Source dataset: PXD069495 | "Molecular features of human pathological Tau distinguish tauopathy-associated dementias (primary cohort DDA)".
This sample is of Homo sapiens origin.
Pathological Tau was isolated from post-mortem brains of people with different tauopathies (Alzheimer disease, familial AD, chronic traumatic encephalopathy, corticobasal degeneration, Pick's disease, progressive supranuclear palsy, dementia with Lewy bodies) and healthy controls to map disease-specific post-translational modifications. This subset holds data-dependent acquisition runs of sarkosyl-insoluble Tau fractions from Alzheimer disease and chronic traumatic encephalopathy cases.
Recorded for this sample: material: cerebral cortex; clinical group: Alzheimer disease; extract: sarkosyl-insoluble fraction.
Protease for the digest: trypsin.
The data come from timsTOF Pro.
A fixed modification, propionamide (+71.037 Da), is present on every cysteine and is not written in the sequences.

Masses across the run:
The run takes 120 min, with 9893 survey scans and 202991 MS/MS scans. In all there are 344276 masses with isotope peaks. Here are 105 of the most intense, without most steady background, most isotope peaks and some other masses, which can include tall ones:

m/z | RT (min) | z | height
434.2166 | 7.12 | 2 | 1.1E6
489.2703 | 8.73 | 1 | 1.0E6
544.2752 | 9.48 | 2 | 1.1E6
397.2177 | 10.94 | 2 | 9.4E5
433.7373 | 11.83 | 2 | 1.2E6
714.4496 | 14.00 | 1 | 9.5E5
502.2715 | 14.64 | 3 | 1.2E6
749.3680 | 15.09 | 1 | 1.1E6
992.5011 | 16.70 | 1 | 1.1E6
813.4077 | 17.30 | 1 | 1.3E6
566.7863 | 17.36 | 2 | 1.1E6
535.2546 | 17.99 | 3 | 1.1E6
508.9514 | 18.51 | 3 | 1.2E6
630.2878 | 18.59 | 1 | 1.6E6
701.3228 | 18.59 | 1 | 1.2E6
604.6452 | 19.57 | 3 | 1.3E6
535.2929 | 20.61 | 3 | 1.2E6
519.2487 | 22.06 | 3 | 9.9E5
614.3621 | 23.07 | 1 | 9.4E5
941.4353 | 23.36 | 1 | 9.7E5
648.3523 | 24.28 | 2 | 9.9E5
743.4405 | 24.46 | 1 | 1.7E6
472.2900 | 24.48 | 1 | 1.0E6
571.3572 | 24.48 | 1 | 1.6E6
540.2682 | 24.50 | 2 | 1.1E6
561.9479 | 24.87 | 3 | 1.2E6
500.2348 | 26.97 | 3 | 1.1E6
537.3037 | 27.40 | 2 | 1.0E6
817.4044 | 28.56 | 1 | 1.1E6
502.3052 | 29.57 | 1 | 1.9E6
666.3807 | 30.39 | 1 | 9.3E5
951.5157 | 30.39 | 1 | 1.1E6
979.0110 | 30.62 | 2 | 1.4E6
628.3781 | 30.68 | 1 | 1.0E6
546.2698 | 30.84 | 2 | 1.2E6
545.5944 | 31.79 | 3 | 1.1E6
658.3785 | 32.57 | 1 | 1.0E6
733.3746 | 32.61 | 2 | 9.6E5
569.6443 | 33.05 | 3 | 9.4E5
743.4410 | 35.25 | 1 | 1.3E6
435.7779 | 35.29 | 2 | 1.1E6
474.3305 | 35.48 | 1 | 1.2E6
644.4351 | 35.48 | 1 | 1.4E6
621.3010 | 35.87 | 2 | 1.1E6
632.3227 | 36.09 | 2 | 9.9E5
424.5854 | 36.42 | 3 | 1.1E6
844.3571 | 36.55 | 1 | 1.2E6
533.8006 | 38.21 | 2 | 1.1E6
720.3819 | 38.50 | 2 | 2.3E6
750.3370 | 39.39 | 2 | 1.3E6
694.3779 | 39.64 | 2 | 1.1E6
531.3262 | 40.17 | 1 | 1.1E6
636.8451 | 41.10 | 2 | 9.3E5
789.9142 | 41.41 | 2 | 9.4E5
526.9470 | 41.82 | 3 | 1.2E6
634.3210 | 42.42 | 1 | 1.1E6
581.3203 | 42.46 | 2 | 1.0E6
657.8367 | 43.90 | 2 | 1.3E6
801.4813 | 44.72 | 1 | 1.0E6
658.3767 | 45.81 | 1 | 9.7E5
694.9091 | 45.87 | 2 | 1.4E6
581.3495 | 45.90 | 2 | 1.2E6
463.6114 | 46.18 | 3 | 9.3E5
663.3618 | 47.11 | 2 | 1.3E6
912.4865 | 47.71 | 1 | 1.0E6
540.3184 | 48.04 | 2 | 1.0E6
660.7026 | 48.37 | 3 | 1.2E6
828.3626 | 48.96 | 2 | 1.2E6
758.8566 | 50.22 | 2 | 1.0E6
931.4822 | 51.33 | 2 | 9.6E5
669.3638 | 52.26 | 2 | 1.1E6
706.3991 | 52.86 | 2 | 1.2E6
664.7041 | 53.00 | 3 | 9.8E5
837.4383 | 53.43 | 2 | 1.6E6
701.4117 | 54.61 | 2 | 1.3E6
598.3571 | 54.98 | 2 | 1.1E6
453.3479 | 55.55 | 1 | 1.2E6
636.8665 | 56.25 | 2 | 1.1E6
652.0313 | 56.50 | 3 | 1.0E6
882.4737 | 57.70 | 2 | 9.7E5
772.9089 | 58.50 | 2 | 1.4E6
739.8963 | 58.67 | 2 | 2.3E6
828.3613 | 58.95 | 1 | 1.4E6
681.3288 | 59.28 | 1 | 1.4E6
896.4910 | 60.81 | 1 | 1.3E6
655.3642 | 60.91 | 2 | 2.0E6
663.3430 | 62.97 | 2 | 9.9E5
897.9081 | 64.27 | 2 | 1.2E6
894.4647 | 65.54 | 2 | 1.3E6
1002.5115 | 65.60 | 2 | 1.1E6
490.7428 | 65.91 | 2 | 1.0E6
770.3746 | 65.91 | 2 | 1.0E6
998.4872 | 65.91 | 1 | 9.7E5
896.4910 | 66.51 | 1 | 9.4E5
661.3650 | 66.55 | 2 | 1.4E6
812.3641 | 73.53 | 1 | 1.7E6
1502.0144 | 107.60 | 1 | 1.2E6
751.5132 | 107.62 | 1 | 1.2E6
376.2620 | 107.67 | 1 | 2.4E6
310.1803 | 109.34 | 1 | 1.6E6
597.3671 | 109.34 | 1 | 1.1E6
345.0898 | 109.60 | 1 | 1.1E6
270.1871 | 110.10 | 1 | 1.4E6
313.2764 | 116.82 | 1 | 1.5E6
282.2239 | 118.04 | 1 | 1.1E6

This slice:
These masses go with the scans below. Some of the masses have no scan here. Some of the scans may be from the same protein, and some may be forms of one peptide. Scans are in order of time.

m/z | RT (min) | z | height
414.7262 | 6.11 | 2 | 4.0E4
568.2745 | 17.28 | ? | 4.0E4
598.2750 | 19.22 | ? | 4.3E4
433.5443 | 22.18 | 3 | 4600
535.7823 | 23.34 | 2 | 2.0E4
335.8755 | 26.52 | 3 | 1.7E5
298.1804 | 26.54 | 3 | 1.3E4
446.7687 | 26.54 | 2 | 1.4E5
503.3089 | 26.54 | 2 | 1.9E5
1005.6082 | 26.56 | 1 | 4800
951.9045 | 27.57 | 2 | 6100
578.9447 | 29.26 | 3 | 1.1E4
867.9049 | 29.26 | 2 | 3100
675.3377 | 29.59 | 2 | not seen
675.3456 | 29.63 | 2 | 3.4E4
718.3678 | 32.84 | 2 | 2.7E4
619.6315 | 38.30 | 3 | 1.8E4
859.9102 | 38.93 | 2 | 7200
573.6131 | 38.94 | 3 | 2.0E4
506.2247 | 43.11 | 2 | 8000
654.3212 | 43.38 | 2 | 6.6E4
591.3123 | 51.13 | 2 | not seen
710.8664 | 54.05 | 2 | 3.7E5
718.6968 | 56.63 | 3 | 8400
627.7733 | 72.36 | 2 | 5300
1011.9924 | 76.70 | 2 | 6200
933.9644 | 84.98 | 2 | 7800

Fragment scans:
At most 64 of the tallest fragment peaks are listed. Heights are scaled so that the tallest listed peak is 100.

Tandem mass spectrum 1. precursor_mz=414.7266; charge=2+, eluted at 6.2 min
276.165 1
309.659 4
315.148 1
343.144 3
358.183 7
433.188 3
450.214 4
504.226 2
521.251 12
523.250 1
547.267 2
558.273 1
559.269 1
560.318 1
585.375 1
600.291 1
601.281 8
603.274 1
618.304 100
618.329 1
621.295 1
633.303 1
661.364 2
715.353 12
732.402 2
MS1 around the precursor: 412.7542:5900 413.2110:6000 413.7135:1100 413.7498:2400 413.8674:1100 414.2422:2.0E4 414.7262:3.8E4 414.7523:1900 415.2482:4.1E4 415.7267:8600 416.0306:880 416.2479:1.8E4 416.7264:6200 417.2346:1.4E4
Possible peptides:
- LPPACTR - 0.99
Peak labels:
  276.165 y2
  450.214 y3
  521.251 y4
  618.304 y5
  309.659 y5²⁺
  715.353 y6
  358.183 y6²⁺
  433.188 y3-NH3
  504.226 y4-NH3
  600.291 y5-H2O
  601.281 y5-NH3
  343.144 internal-PAC

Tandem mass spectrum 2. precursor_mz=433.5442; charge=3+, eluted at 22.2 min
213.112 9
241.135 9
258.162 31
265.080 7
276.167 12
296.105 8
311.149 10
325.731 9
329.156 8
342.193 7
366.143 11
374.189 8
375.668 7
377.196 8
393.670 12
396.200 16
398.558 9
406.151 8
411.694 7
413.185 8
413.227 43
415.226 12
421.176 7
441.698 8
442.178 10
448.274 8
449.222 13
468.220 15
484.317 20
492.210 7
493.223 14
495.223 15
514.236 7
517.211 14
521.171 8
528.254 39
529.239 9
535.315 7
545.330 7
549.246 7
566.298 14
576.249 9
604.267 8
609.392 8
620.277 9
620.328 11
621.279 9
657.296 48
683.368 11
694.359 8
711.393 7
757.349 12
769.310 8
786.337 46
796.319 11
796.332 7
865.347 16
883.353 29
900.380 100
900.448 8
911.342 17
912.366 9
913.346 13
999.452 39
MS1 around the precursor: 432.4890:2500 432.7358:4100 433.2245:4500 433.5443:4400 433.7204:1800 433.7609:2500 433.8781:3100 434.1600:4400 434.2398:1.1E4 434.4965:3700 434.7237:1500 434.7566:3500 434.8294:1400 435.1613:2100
Possible peptides:
- IWVNEEDHTR - 0.99
Peak labels:
  276.167 y2
  413.227 y3
  528.254 y4
  657.296 y5
  329.156 y5²⁺
  786.337 y6
  393.670 y6²⁺
  900.380 y7
  999.452 y8
  396.200 y3-NH3
  769.310 y6-NH3
  883.353 y7-NH3
  442.178 y7-NH3²⁺
  529.239 internal-WVNE

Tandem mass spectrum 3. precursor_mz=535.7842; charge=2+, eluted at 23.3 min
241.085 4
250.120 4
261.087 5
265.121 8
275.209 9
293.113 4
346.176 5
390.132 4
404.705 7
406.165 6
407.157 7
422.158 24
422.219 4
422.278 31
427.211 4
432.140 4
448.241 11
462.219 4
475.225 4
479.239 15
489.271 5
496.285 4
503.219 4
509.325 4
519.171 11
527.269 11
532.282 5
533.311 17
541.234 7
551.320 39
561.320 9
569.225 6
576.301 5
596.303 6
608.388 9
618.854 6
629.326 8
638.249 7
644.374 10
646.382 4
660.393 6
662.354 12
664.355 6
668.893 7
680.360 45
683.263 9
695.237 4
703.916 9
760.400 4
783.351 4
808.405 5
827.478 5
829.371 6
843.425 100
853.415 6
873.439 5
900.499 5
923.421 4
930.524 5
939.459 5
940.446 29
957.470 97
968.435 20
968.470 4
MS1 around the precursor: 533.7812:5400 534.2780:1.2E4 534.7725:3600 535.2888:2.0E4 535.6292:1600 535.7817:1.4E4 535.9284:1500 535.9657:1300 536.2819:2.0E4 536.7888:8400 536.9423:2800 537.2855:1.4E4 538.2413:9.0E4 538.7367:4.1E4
Possible peptides:
- INYEEFKK - 0.99
Peak labels:
  275.209 y2
  422.278 y3
  551.320 y4
  680.360 y5
  843.425 y6
  422.219 y6²⁺
  957.470 y7
  479.239 y7²⁺
  533.311 y4-H2O
  662.354 y5-H2O
  939.459 y7-H2O
  940.446 y7-NH3
  503.219 b4-NH3
  527.269 precursor-NH3²⁺
  265.121 internal-YE-CO
  293.113 internal-YE
  406.165 internal-EEF
  407.157 internal-NYE
  422.158 internal-YEE
  569.225 internal-YEEF

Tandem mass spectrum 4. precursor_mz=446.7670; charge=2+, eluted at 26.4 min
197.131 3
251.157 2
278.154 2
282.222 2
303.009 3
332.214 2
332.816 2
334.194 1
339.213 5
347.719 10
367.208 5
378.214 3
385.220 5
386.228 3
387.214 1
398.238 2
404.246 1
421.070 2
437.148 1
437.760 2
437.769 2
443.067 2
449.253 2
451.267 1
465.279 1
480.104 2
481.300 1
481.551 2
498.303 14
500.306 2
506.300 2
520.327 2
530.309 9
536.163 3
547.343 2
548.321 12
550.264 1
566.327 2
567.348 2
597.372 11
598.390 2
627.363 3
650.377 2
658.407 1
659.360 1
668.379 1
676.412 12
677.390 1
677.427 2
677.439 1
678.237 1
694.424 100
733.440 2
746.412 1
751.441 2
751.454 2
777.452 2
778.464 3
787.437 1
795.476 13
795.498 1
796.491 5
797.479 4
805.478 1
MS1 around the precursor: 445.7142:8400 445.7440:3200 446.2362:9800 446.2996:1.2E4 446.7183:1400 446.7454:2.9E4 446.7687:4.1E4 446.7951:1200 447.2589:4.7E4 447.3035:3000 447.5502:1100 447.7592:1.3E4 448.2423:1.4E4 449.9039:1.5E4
Possible peptides:
- PTPVIHTK - 0.99
Peak labels:
  385.220 y3
  498.303 y4
  597.372 y5
  694.424 y6
  347.719 y6²⁺
  795.476 y7
  398.238 y7²⁺
  746.412 b7
  367.208 y3-H2O
  676.412 y6-H2O
  677.390 y6-NH3
  777.452 y7-H2O
  278.154 b3-H2O
  627.363 b6-H2O
  437.760 precursor-H2O²⁺
  197.131 internal-PV
  451.267 internal-VIHT
  548.321 internal-PVIHT

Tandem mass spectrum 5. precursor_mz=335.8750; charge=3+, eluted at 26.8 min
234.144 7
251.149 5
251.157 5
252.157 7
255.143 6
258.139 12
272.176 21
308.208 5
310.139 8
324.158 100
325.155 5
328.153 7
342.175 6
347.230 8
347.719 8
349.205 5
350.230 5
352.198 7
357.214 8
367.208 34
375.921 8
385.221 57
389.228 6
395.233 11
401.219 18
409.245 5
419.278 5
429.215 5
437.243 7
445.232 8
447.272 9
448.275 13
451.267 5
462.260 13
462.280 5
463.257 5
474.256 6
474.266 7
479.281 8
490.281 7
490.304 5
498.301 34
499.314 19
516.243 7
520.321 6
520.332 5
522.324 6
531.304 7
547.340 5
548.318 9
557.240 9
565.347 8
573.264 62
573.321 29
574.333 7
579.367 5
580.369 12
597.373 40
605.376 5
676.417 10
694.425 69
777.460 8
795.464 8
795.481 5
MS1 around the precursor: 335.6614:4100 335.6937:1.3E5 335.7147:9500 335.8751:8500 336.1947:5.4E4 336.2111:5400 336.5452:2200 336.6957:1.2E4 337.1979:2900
Compared with scan 4, the neutral mass is about 113.08 Da heavier. The two peak together, so the shorter may have broken off the longer in the ion source. The peaks in common include that scan's y3, y4, y5, y6, y6²⁺ and y7.
Possible peptides:
- IPTPVIHTK - 0.99
Peak labels:
  385.221 y3
  498.301 y4
  597.373 y5
  694.425 y6
  347.719 y6²⁺
  795.481 y7
  409.245 b4
  367.208 y3-H2O
  579.367 y5-H2O
  676.417 y6-H2O
  777.460 y7-H2O
  490.304 b5-H2O
  352.198 internal-IHT
  395.233 internal-PTPV
  447.272 internal-PVIH
  451.267 internal-VIHT
  548.318 internal-PVIHT

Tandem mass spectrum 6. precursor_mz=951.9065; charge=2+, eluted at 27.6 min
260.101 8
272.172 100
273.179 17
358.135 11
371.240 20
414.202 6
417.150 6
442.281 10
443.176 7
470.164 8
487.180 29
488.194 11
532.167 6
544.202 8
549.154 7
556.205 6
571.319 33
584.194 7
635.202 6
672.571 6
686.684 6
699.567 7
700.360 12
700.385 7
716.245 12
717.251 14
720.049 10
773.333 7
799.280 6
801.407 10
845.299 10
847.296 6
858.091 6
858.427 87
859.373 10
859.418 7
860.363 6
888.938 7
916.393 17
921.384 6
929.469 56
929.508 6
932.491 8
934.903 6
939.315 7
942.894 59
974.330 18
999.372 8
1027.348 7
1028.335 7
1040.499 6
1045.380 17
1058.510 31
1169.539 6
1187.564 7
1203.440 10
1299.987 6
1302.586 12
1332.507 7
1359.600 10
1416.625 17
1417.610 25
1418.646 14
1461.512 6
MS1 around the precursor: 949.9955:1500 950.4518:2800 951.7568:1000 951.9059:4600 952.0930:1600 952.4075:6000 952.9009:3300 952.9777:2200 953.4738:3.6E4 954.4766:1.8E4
Possible peptides:
- ANDGEGGDEEAGTEEAVPR - 0.99
Peak labels:
  272.172 y2
  371.240 y3
  442.281 y4
  571.319 y5
  700.360 y6
  801.407 y7
  858.427 y8
  929.469 y9
  1058.510 y10
  1187.564 y11
  1302.586 y12
  1359.600 y13
  1416.625 y14
  773.333 y15²⁺
  859.373 y17²⁺
  916.393 y18²⁺
  358.135 b4
  487.180 b5
  544.202 b6
  716.245 b8
  845.299 b9
  974.330 b10
  1045.380 b11
  1203.440 b13
  1332.507 b14
  1461.512 b15
  1040.499 y10-H2O
  1169.539 y11-H2O
  584.194 b7-NH3
  1027.348 b11-H2O
  1028.335 b11-NH3
  942.894 precursor-H2O²⁺

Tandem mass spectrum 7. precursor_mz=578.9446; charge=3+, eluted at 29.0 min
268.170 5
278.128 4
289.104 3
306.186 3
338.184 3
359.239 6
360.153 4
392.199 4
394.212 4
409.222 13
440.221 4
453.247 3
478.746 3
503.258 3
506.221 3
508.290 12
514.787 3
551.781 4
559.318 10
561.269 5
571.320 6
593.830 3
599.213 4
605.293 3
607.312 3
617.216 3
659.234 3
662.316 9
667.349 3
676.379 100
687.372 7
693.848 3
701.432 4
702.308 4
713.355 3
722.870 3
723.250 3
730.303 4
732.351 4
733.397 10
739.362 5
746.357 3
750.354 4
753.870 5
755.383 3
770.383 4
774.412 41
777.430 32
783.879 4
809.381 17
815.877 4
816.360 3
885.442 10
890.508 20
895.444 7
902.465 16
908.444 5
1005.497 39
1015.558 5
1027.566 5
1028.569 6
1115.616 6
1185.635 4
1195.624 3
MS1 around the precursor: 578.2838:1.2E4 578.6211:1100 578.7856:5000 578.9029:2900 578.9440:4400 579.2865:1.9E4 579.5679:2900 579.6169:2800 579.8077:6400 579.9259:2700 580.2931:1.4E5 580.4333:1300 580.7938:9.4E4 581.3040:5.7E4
Possible peptides:
- NNCM[Oxidation]ASHLTPAVYAR - 0.99
Peak labels:
  409.222 y3
  508.290 y4
  676.379 y6
  777.430 y7
  890.508 y8
  1027.566 y9
  1185.635 y11
  753.870 y13²⁺
  392.199 y3-NH3
  338.184 internal-SHL
  1028.569 y9 isotope

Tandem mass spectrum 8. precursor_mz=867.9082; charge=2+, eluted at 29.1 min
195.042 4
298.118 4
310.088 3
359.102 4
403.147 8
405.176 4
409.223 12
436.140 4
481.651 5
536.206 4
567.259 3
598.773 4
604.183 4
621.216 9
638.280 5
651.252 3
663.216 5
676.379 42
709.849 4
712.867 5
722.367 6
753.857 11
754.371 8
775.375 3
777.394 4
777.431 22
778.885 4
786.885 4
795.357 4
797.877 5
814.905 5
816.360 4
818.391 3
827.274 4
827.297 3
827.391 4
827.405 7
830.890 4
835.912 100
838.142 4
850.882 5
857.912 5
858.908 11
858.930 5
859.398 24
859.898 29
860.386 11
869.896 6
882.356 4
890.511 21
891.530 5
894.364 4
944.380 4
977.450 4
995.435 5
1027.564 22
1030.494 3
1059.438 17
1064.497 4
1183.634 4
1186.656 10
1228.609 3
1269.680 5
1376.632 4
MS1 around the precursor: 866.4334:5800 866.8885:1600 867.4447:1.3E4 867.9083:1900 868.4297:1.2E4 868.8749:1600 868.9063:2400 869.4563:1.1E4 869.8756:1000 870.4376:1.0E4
Same neutral mass as scan 7, in a different charge state and at about the same time. The peaks in common include that scan's y3, y6, y7, y8, y9 and y13²⁺.
Possible peptides:
- NNCM[Oxidation]ASHLTPAVYAR - 0.99
Peak labels:
  409.223 y3
  676.379 y6
  777.431 y7
  890.511 y8
  1027.564 y9
  753.857 y13²⁺
  403.147 b3
  621.216 b5
  1059.438 b9
  604.183 b5-NH3
  827.297 b7-H2O
  995.435 b9-CH4SO
  835.912 precursor-CH4SO²⁺
  858.908 precursor-H2O²⁺
  859.398 precursor-NH3²⁺
  859.898 precursor-NH3²⁺ isotope

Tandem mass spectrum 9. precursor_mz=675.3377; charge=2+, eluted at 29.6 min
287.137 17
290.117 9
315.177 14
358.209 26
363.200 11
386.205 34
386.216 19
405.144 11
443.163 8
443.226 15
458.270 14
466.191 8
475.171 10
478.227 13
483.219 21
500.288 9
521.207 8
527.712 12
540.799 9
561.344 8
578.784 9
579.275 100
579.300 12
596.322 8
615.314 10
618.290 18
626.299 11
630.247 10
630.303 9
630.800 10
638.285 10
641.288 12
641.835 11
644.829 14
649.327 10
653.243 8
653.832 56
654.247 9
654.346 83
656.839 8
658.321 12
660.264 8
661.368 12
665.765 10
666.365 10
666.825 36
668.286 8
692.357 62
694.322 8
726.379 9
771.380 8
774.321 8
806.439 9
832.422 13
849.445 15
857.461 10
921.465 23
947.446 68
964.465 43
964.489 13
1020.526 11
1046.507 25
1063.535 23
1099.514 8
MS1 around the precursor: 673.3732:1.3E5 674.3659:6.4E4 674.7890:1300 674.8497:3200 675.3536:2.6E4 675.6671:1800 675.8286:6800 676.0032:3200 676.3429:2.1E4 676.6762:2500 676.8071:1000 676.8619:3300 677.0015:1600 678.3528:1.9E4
Possible peptides:
- TGGAVDR[Deamidated]LTDTSR - 0.90
Peak labels:
  363.200 y3
  478.227 y4
  579.275 y5
  692.357 y6
  849.445 y7
  964.465 y8
  1063.535 y9
  287.137 b4
  386.205 b5
  658.321 b7
  832.422 y7-NH3
  947.446 y8-NH3
  1046.507 y9-NH3
  483.219 b6-H2O
  641.288 b7-NH3
  358.209 a5
  666.825 precursor-NH3²⁺
  443.226 internal-AVDR[Deamidated]

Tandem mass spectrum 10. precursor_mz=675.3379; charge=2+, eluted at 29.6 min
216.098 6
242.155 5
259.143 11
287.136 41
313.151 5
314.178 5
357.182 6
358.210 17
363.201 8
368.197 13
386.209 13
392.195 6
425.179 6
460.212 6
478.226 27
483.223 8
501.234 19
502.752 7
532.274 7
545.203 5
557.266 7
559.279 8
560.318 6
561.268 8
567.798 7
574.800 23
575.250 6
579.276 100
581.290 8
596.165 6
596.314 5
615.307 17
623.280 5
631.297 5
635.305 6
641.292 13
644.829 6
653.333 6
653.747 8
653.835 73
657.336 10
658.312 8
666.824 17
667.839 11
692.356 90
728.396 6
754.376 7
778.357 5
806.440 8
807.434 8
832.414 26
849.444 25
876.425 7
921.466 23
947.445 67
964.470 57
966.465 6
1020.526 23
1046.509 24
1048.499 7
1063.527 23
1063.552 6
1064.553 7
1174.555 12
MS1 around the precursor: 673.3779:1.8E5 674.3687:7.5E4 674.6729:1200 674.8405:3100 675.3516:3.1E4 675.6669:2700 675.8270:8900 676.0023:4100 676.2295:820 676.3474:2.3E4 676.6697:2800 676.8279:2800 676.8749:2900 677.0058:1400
Same precursor as scan 9 and at about the same time. Recurring here: that scan's b7, y3, y4, y5, y6, y7, y8 and y9.
Possible peptides:
- TGGAVDR[Deamidated]LTDTSR - 0.90
Peak labels:
  363.201 y3
  478.226 y4
  579.276 y5
  692.356 y6
  849.444 y7
  964.470 y8
  1063.527 y9
  532.274 y9²⁺
  567.798 y10²⁺
  216.098 b3
  287.136 b4
  386.209 b5
  501.234 b6
  658.312 b7
  460.212 y4-H2O
  561.268 y5-H2O
  832.414 y7-NH3
  947.445 y8-NH3
  1046.509 y9-NH3
  559.279 y10-NH3²⁺
  1174.555 y11-NH3
  368.197 b5-H2O
  483.223 b6-H2O
  641.292 b7-NH3
  754.376 b8-NH3
  259.143 a4
  358.210 a5
  666.824 precursor-NH3²⁺

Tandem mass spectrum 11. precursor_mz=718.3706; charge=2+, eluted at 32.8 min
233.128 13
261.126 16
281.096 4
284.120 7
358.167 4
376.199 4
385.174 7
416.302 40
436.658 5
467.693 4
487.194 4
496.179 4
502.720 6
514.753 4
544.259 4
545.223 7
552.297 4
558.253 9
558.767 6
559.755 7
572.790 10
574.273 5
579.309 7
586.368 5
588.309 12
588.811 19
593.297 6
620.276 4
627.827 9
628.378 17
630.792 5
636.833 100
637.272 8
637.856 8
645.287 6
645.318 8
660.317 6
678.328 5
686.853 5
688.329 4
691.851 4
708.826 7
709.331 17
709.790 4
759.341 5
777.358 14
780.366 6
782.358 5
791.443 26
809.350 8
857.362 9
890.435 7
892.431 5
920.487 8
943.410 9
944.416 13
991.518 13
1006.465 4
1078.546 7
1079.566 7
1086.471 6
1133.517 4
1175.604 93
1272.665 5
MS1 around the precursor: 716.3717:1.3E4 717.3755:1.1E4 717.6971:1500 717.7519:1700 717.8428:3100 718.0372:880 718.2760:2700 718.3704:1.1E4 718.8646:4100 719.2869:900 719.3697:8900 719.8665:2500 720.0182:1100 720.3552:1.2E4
Possible peptides:
- YPPSAEYPDLRK - 0.99
Peak labels:
  416.302 y3
  628.378 y5
  791.443 y6
  920.487 y7
  991.518 y8
  1078.546 y9
  1175.604 y10
  588.309 y10²⁺
  1272.665 y11
  636.833 y11²⁺
  261.126 b2
  645.287 b6
  1133.517 b10
  645.318 b11²⁺
  579.309 y10-H2O²⁺
  627.827 y11-H2O²⁺
  233.128 a2
  385.174 internal-PSAE

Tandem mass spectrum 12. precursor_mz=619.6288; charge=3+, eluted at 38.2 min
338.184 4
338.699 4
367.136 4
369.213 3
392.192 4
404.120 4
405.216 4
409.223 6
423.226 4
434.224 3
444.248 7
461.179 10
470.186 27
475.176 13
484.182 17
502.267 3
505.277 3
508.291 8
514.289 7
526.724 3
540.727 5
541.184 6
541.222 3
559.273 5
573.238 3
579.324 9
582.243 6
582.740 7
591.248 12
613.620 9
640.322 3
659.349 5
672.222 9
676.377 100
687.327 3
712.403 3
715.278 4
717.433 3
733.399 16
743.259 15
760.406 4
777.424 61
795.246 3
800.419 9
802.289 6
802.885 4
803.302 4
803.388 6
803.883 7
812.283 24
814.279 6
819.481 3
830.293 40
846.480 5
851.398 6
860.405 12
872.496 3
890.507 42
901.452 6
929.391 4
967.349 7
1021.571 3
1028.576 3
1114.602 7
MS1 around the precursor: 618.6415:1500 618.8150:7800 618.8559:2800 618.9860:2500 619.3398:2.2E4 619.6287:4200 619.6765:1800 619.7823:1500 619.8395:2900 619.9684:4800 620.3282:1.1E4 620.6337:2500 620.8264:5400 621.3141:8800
Against scan 7, the neutral mass is about 122.05 Da heavier. The peaks in common include scan 7's y3, y4, y6, y7 and y8.
Possible peptides:
- HN[Deamidated]NCMASHLTPAVYAR - 0.65
- HNN[Deamidated]CMASHLTPAVYAR - 0.35
Peak labels (first sequence):
  409.223 y3
  508.291 y4
  579.324 y5
  676.377 y6
  338.699 y6²⁺
  777.424 y7
  890.507 y8
  514.289 y9²⁺
  1114.602 y10
  802.885 y14²⁺
  860.405 y15²⁺
  367.136 b3
  541.184 b4
  672.222 b5
  743.259 b6
  830.293 b7
  967.349 b8
  484.182 b8²⁺
  540.727 b9²⁺
  591.248 b10²⁺
  392.192 y3-NH3
  659.349 y6-NH3
  760.406 y7-NH3
  872.496 y8-H2O
  505.277 y9-H2O²⁺
  851.398 y15-H2O²⁺
  812.283 b7-H2O
  475.176 b8-H2O²⁺
  582.243 b10-H2O²⁺
  582.740 b10-NH3²⁺
  613.620 precursor-H2O³⁺
  338.184 internal-SHL
  369.213 internal-TPAV
  405.216 internal-AVYA
  502.267 internal-PAVYA
  803.388 y14²⁺ isotope
  803.883 y14²⁺ 2nd isotope

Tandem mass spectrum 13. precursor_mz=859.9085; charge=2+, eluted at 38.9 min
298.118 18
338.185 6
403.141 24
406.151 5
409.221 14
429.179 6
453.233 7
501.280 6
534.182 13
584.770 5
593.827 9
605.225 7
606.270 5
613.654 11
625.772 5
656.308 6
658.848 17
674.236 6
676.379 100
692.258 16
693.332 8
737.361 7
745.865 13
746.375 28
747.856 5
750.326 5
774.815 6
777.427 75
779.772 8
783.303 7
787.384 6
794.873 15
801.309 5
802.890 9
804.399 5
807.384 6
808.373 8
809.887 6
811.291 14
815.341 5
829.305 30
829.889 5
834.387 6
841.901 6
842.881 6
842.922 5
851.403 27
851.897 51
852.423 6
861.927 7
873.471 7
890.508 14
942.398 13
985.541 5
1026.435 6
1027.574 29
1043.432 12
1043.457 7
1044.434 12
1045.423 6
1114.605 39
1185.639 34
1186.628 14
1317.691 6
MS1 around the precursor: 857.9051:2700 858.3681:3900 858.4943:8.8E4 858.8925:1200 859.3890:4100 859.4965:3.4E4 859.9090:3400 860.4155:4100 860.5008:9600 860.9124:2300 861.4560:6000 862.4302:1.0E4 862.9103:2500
Compared with scan 8, the neutral mass is about 16.00 Da lighter. Shared peaks include scan 8's b3, y3, y6, y7, y8 and y9. Moved by the same mass, divided by the ion's charge: that scan's b5 to 605.225, b9 to 1043.432, y13²⁺ to 745.865.
Possible peptides:
- NNCMASHLTPAVYAR - 0.99
Peak labels:
  409.221 y3
  676.379 y6
  777.427 y7
  890.508 y8
  1027.574 y9
  1114.605 y10
  1185.639 y11
  658.848 y12²⁺
  745.865 y13²⁺
  802.890 y14²⁺
  403.141 b3
  534.182 b4
  605.225 b5
  692.258 b6
  829.305 b7
  942.398 b8
  1043.432 b9
  606.270 b11²⁺
  737.361 y13-NH3²⁺
  674.236 b6-H2O
  811.291 b7-H2O
  406.151 b7-H2O²⁺
  851.403 precursor-NH3²⁺
  338.185 internal-SHL
  1044.434 b9 isotope

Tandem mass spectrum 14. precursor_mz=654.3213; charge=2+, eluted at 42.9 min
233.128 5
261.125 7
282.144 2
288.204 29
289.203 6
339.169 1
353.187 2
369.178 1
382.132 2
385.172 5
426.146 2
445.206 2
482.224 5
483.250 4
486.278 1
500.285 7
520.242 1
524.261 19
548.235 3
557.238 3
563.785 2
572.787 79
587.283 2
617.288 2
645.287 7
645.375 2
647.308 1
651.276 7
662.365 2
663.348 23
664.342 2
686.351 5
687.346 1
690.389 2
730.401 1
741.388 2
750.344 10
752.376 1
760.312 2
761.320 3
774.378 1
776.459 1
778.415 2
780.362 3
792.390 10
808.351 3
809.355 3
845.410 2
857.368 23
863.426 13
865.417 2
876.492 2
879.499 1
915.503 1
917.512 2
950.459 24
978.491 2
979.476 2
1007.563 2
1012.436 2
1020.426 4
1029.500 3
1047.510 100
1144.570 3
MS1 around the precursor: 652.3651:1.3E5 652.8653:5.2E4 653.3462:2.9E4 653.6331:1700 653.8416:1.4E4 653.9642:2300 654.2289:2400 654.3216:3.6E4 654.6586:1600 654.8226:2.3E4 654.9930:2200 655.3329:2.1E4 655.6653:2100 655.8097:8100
Against scan 11, the neutral mass is about 128.10 Da lighter. Shared peaks include that scan's b2 and b6. Moved by the same mass: scan 11's y3 to 288.204 (y2 here), y5 to 500.285 (y4 here), y6 to 663.348 (y5 here), y7 to 792.390 (y6 here), y8 to 863.426 (y7 here).
Possible peptides:
- YPPSAEYPDLR - 0.99
Peak labels:
  288.204 y2
  500.285 y4
  663.348 y5
  792.390 y6
  863.426 y7
  950.459 y8
  1047.510 y9
  524.261 y9²⁺
  1144.570 y10
  572.787 y10²⁺
  261.125 b2
  445.206 b4
  645.287 b6
  808.351 b7
  1020.426 b9
  483.250 y4-NH3
  774.378 y6-H2O
  845.410 y7-H2O
  1029.500 y9-H2O
  563.785 y10-H2O²⁺
  233.128 a2
  780.362 a7
  282.144 internal-PPS
  385.172 internal-PSAE
  482.224 internal-PPSAE
  548.235 internal-PSAEY

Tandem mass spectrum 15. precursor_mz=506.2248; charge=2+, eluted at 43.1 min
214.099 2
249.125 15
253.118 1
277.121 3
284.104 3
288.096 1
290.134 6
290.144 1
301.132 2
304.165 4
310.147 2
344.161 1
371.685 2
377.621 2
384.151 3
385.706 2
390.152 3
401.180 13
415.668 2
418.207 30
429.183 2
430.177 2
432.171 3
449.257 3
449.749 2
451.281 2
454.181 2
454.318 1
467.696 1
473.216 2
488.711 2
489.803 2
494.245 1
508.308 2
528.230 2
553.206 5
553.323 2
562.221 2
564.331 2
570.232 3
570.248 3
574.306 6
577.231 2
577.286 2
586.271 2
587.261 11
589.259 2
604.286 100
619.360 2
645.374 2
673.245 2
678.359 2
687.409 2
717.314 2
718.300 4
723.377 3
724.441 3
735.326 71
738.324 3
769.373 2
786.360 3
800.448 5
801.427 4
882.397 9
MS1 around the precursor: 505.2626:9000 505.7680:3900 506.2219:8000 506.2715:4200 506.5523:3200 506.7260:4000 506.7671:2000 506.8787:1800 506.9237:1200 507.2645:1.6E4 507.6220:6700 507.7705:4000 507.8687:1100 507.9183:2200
Possible peptides:
- EFMWNER - 0.99
Peak labels:
  304.165 y2
  418.207 y3
  604.286 y4
  735.326 y5
  882.397 y6
  277.121 b2
  401.180 y3-NH3
  586.271 y4-H2O
  587.261 y4-NH3
  717.314 y5-H2O
  718.300 y5-NH3
  390.152 b3-H2O
  249.125 a2
  301.132 internal-WN
  430.177 internal-WNE
  432.171 internal-MWN

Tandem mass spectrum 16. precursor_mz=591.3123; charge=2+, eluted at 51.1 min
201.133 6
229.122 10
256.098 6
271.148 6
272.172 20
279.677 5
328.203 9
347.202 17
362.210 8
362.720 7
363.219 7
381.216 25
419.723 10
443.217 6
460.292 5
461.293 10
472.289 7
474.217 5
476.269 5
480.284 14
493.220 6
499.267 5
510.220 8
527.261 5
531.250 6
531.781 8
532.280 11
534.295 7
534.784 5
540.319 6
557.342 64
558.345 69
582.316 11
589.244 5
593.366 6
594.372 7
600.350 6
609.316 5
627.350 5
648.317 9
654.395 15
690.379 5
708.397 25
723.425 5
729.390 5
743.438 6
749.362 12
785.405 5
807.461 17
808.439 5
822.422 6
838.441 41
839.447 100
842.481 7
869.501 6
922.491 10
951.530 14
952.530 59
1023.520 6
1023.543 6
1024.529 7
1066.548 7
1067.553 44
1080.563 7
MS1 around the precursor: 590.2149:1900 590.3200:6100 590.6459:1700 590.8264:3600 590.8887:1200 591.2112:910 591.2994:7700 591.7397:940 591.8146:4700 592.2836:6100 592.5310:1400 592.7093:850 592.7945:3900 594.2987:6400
Possible peptides:
- TGTDVDIVFSK - 0.99
Peak labels:
  381.216 y3
  480.284 y4
  593.366 y5
  708.397 y6
  807.461 y7
  922.491 y8
  1023.543 y9
  1080.563 y10
  474.217 b5
  589.244 b6
  690.379 y6-H2O
  531.781 y10-H2O²⁺

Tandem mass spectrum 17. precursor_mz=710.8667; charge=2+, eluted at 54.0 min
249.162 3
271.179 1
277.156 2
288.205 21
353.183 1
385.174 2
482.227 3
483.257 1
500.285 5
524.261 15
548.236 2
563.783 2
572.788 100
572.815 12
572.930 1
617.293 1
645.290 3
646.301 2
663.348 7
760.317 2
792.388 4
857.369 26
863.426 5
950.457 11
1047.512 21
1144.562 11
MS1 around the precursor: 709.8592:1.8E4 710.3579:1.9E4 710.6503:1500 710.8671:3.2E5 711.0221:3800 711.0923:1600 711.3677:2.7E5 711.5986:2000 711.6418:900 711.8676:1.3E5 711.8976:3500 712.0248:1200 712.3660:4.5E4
Compared with scan 14, this peptide measures about 113.09 Da heavier. Recurring here: that scan's y5, y6, y7, y8, y9, y9²⁺, y10 and y10²⁺.
Possible peptides:
- LYPPSAEYPDLR - 0.99
Peak labels:
  288.205 y2
  500.285 y4
  663.348 y5
  792.388 y6
  863.426 y7
  950.457 y8
  1047.512 y9
  524.261 y9²⁺
  1144.562 y10
  572.788 y10²⁺
  277.156 b2
  271.179 y2-NH3
  483.257 y4-NH3
  563.783 y10-H2O²⁺
  249.162 a2
  353.183 internal-PPSA
  385.174 internal-PSAE
  482.227 internal-PPSAE
  548.236 internal-PSAEY
  645.290 internal-PPSAEY

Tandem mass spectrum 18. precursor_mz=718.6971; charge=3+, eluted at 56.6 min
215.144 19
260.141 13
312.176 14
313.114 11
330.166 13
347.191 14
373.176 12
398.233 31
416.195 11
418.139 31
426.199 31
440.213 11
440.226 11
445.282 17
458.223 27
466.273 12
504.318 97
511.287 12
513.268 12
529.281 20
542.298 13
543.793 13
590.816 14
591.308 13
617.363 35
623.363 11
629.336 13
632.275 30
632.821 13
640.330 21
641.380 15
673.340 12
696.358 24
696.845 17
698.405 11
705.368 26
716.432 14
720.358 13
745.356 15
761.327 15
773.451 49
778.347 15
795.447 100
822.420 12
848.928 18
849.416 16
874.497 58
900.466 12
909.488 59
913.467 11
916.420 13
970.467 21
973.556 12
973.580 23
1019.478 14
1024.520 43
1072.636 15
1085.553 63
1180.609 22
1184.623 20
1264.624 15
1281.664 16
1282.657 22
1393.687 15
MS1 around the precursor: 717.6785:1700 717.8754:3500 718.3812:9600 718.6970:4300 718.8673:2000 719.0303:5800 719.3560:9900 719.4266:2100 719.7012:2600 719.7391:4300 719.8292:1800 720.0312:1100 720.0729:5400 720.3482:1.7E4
Possible peptides:
- TLDQCIQTGVDNPGHPFIK - 0.99
Peak labels:
  504.318 y4
  641.380 y5
  698.405 y6
  795.447 y7
  398.233 y7²⁺
  909.488 y8
  1024.520 y9
  1180.609 y11
  590.816 y11²⁺
  1281.664 y12
  705.368 y13²⁺
  848.928 y15²⁺
  970.467 y17²⁺
  330.166 b3
  458.223 b4
  632.275 b5
  745.356 b6
  1264.624 y12-NH3
  632.821 y12-NH3²⁺
  696.358 y13-H2O²⁺
  696.845 y13-NH3²⁺
  440.213 b4-H2O
  416.195 internal-QCI
  418.139 internal-DQC
  426.199 internal-VDNP
  1282.657 y12 isotope

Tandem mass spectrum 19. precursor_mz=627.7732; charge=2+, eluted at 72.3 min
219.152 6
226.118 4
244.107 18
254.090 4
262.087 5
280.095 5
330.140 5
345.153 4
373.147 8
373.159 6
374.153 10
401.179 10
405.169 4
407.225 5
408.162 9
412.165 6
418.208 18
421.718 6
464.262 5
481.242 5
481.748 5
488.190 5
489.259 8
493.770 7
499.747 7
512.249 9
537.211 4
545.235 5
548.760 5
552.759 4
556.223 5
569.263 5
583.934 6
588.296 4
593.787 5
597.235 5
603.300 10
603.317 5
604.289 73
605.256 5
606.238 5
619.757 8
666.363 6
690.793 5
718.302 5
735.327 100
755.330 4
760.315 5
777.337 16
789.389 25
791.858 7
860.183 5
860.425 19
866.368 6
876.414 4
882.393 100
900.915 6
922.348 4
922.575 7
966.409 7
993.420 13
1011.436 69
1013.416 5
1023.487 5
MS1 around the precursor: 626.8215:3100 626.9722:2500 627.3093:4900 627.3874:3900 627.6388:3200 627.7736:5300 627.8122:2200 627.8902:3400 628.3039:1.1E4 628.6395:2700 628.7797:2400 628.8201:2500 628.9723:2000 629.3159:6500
Against scan 15, the neutral mass is about 243.10 Da heavier. Recurring here: that scan's y3, y4, y5 and y6.
Possible peptides:
- GWEFMWNER - 0.99
Peak labels:
  418.208 y3
  604.289 y4
  735.327 y5
  882.393 y6
  1011.436 y7
  244.107 b2
  373.147 b3
  401.179 y3-NH3
  718.302 y5-NH3
  993.420 y7-H2O
  345.153 a3
  408.162 internal-EFM

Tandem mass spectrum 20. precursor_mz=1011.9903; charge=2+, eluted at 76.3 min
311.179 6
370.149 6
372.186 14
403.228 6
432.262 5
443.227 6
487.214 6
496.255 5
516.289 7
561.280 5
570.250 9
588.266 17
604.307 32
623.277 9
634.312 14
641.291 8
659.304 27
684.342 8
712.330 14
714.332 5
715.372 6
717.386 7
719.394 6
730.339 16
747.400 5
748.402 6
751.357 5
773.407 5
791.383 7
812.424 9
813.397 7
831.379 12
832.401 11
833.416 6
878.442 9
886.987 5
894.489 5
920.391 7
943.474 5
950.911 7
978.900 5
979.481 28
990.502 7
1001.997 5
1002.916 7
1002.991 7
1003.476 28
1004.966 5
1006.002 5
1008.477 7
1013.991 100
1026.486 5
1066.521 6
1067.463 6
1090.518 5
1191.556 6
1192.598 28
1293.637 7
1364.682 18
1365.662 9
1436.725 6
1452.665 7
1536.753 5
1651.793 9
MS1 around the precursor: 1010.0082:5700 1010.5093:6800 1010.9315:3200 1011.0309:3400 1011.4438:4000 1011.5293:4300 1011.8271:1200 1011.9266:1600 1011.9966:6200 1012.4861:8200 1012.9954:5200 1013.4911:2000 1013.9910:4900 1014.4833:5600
Possible peptides:
- GTGGVDTAATGGVFDISNLDR - 0.99
Peak labels:
  403.228 y3
  604.307 y5
  717.386 y6
  832.401 y7
  979.481 y8
  1192.598 y11
  1293.637 y12
  1364.682 y13
  1536.753 y15
  1651.793 y16
  372.186 b5
  487.214 b6
  588.266 b7
  659.304 b8
  730.339 b9
  831.379 b10
  1191.556 b14
  570.250 b7-H2O
  641.291 b8-H2O
  712.330 b9-H2O
  1026.486 b13-H2O
  1002.991 precursor-H2O²⁺
  1003.476 precursor-NH3²⁺

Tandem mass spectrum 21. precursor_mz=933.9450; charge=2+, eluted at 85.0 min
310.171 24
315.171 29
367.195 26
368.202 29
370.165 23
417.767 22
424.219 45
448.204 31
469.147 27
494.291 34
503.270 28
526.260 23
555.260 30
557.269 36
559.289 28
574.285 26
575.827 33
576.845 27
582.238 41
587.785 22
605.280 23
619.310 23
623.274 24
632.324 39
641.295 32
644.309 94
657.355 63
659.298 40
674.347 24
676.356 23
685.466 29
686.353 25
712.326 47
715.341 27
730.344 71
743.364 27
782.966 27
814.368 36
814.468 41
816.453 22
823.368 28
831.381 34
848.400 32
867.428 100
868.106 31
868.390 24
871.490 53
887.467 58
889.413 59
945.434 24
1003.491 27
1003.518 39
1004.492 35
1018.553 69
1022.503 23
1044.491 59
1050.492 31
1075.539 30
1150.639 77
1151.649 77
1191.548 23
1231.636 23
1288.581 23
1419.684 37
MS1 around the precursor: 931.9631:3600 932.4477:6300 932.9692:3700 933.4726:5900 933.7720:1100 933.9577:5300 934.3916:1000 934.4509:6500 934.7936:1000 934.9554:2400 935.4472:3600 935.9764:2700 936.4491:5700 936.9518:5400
Against scan 20, the neutral mass is about 156.09 Da lighter. Recurring here: scan 20's b8, b9, b10 and b14.
Possible peptides:
- GTGGVDTAATGGVFDISNLD - 0.90
Peak labels:
  448.204 y4
  823.368 y7
  659.298 b8
  730.344 b9
  831.381 b10
  945.434 b12
  1044.491 b13
  1191.548 b14
  1419.684 b16
  641.295 b8-H2O
  712.326 b9-H2O
  1288.581 b15-H2O

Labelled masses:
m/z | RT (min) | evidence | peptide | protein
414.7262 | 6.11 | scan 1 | LPPACTR | CKMT1A (or a close relative)
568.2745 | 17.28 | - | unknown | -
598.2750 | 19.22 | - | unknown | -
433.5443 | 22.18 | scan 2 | IWVNEEDHTR | CKMT1A
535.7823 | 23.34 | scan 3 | INYEEFKK | TPPP3
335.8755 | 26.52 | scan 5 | IPTPVIHTK | CKMT1A
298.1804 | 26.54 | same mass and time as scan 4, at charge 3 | PTPVIHTK | CKMT1A
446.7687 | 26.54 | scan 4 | PTPVIHTK | CKMT1A
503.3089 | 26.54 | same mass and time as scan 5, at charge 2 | IPTPVIHTK | CKMT1A
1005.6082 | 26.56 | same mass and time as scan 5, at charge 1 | IPTPVIHTK | CKMT1A
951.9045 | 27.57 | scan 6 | ANDGEGGDEEAGTEEAVPR | CDC42EP4
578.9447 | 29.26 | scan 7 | NNCM[Oxidation]ASHLTPAVYAR | CKMT1A
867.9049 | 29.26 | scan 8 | NNCM[Oxidation]ASHLTPAVYAR | CKMT1A
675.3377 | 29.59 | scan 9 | TGGAVDR[Deamidated]LTDTSR | TPPP3
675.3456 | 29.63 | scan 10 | TGGAVDR[Deamidated]LTDTSR | TPPP3
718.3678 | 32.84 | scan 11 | YPPSAEYPDLRK | CKMT1A
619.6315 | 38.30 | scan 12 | HN[Deamidated]NCMASHLTPAVYAR (site uncertain) | CKMT1A
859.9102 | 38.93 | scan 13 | NNCMASHLTPAVYAR | CKMT1A
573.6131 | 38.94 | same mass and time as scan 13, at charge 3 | NNCMASHLTPAVYAR | CKMT1A
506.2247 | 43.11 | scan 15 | EFMWNER | CKMT1A (or a close relative)
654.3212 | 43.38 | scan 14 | YPPSAEYPDLR | CKMT1A
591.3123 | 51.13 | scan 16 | TGTDVDIVFSK | TPPP3
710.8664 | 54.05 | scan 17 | LYPPSAEYPDLR | CKMT1A
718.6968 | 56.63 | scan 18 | TLDQCIQTGVDNPGHPFIK | CKMT1A (or a close relative)
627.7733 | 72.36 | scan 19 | GWEFMWNER | CKMT1A (or a close relative)
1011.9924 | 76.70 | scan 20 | GTGGVDTAATGGVFDISNLDR | CKMT1A
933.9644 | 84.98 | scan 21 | GTGGVDTAATGGVFDISNLD | CKMT1A

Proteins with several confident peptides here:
- Scans 1, 2, 4, 5, 7, 8, 11, 12, 13, 14, 15, 17, 18, 19, 20 and 21: 14 peptides of Creatine kinase U-type, mitochondrial (CKMT1A, P12532). These scans cover residues 46-74, 85-103, 175-181, 260-269, 301-309, 354-374 and 408-416 of its 417 residues. 4 of the peptides could also come from a close relative.
- Scans 3, 9, 10 and 16: 3 peptides of Tubulin polymerization-promoting protein family member 3 (TPPP3, Q9BW30). These scans cover residues 51-61, 70-77 and 118-130 of its 176 residues.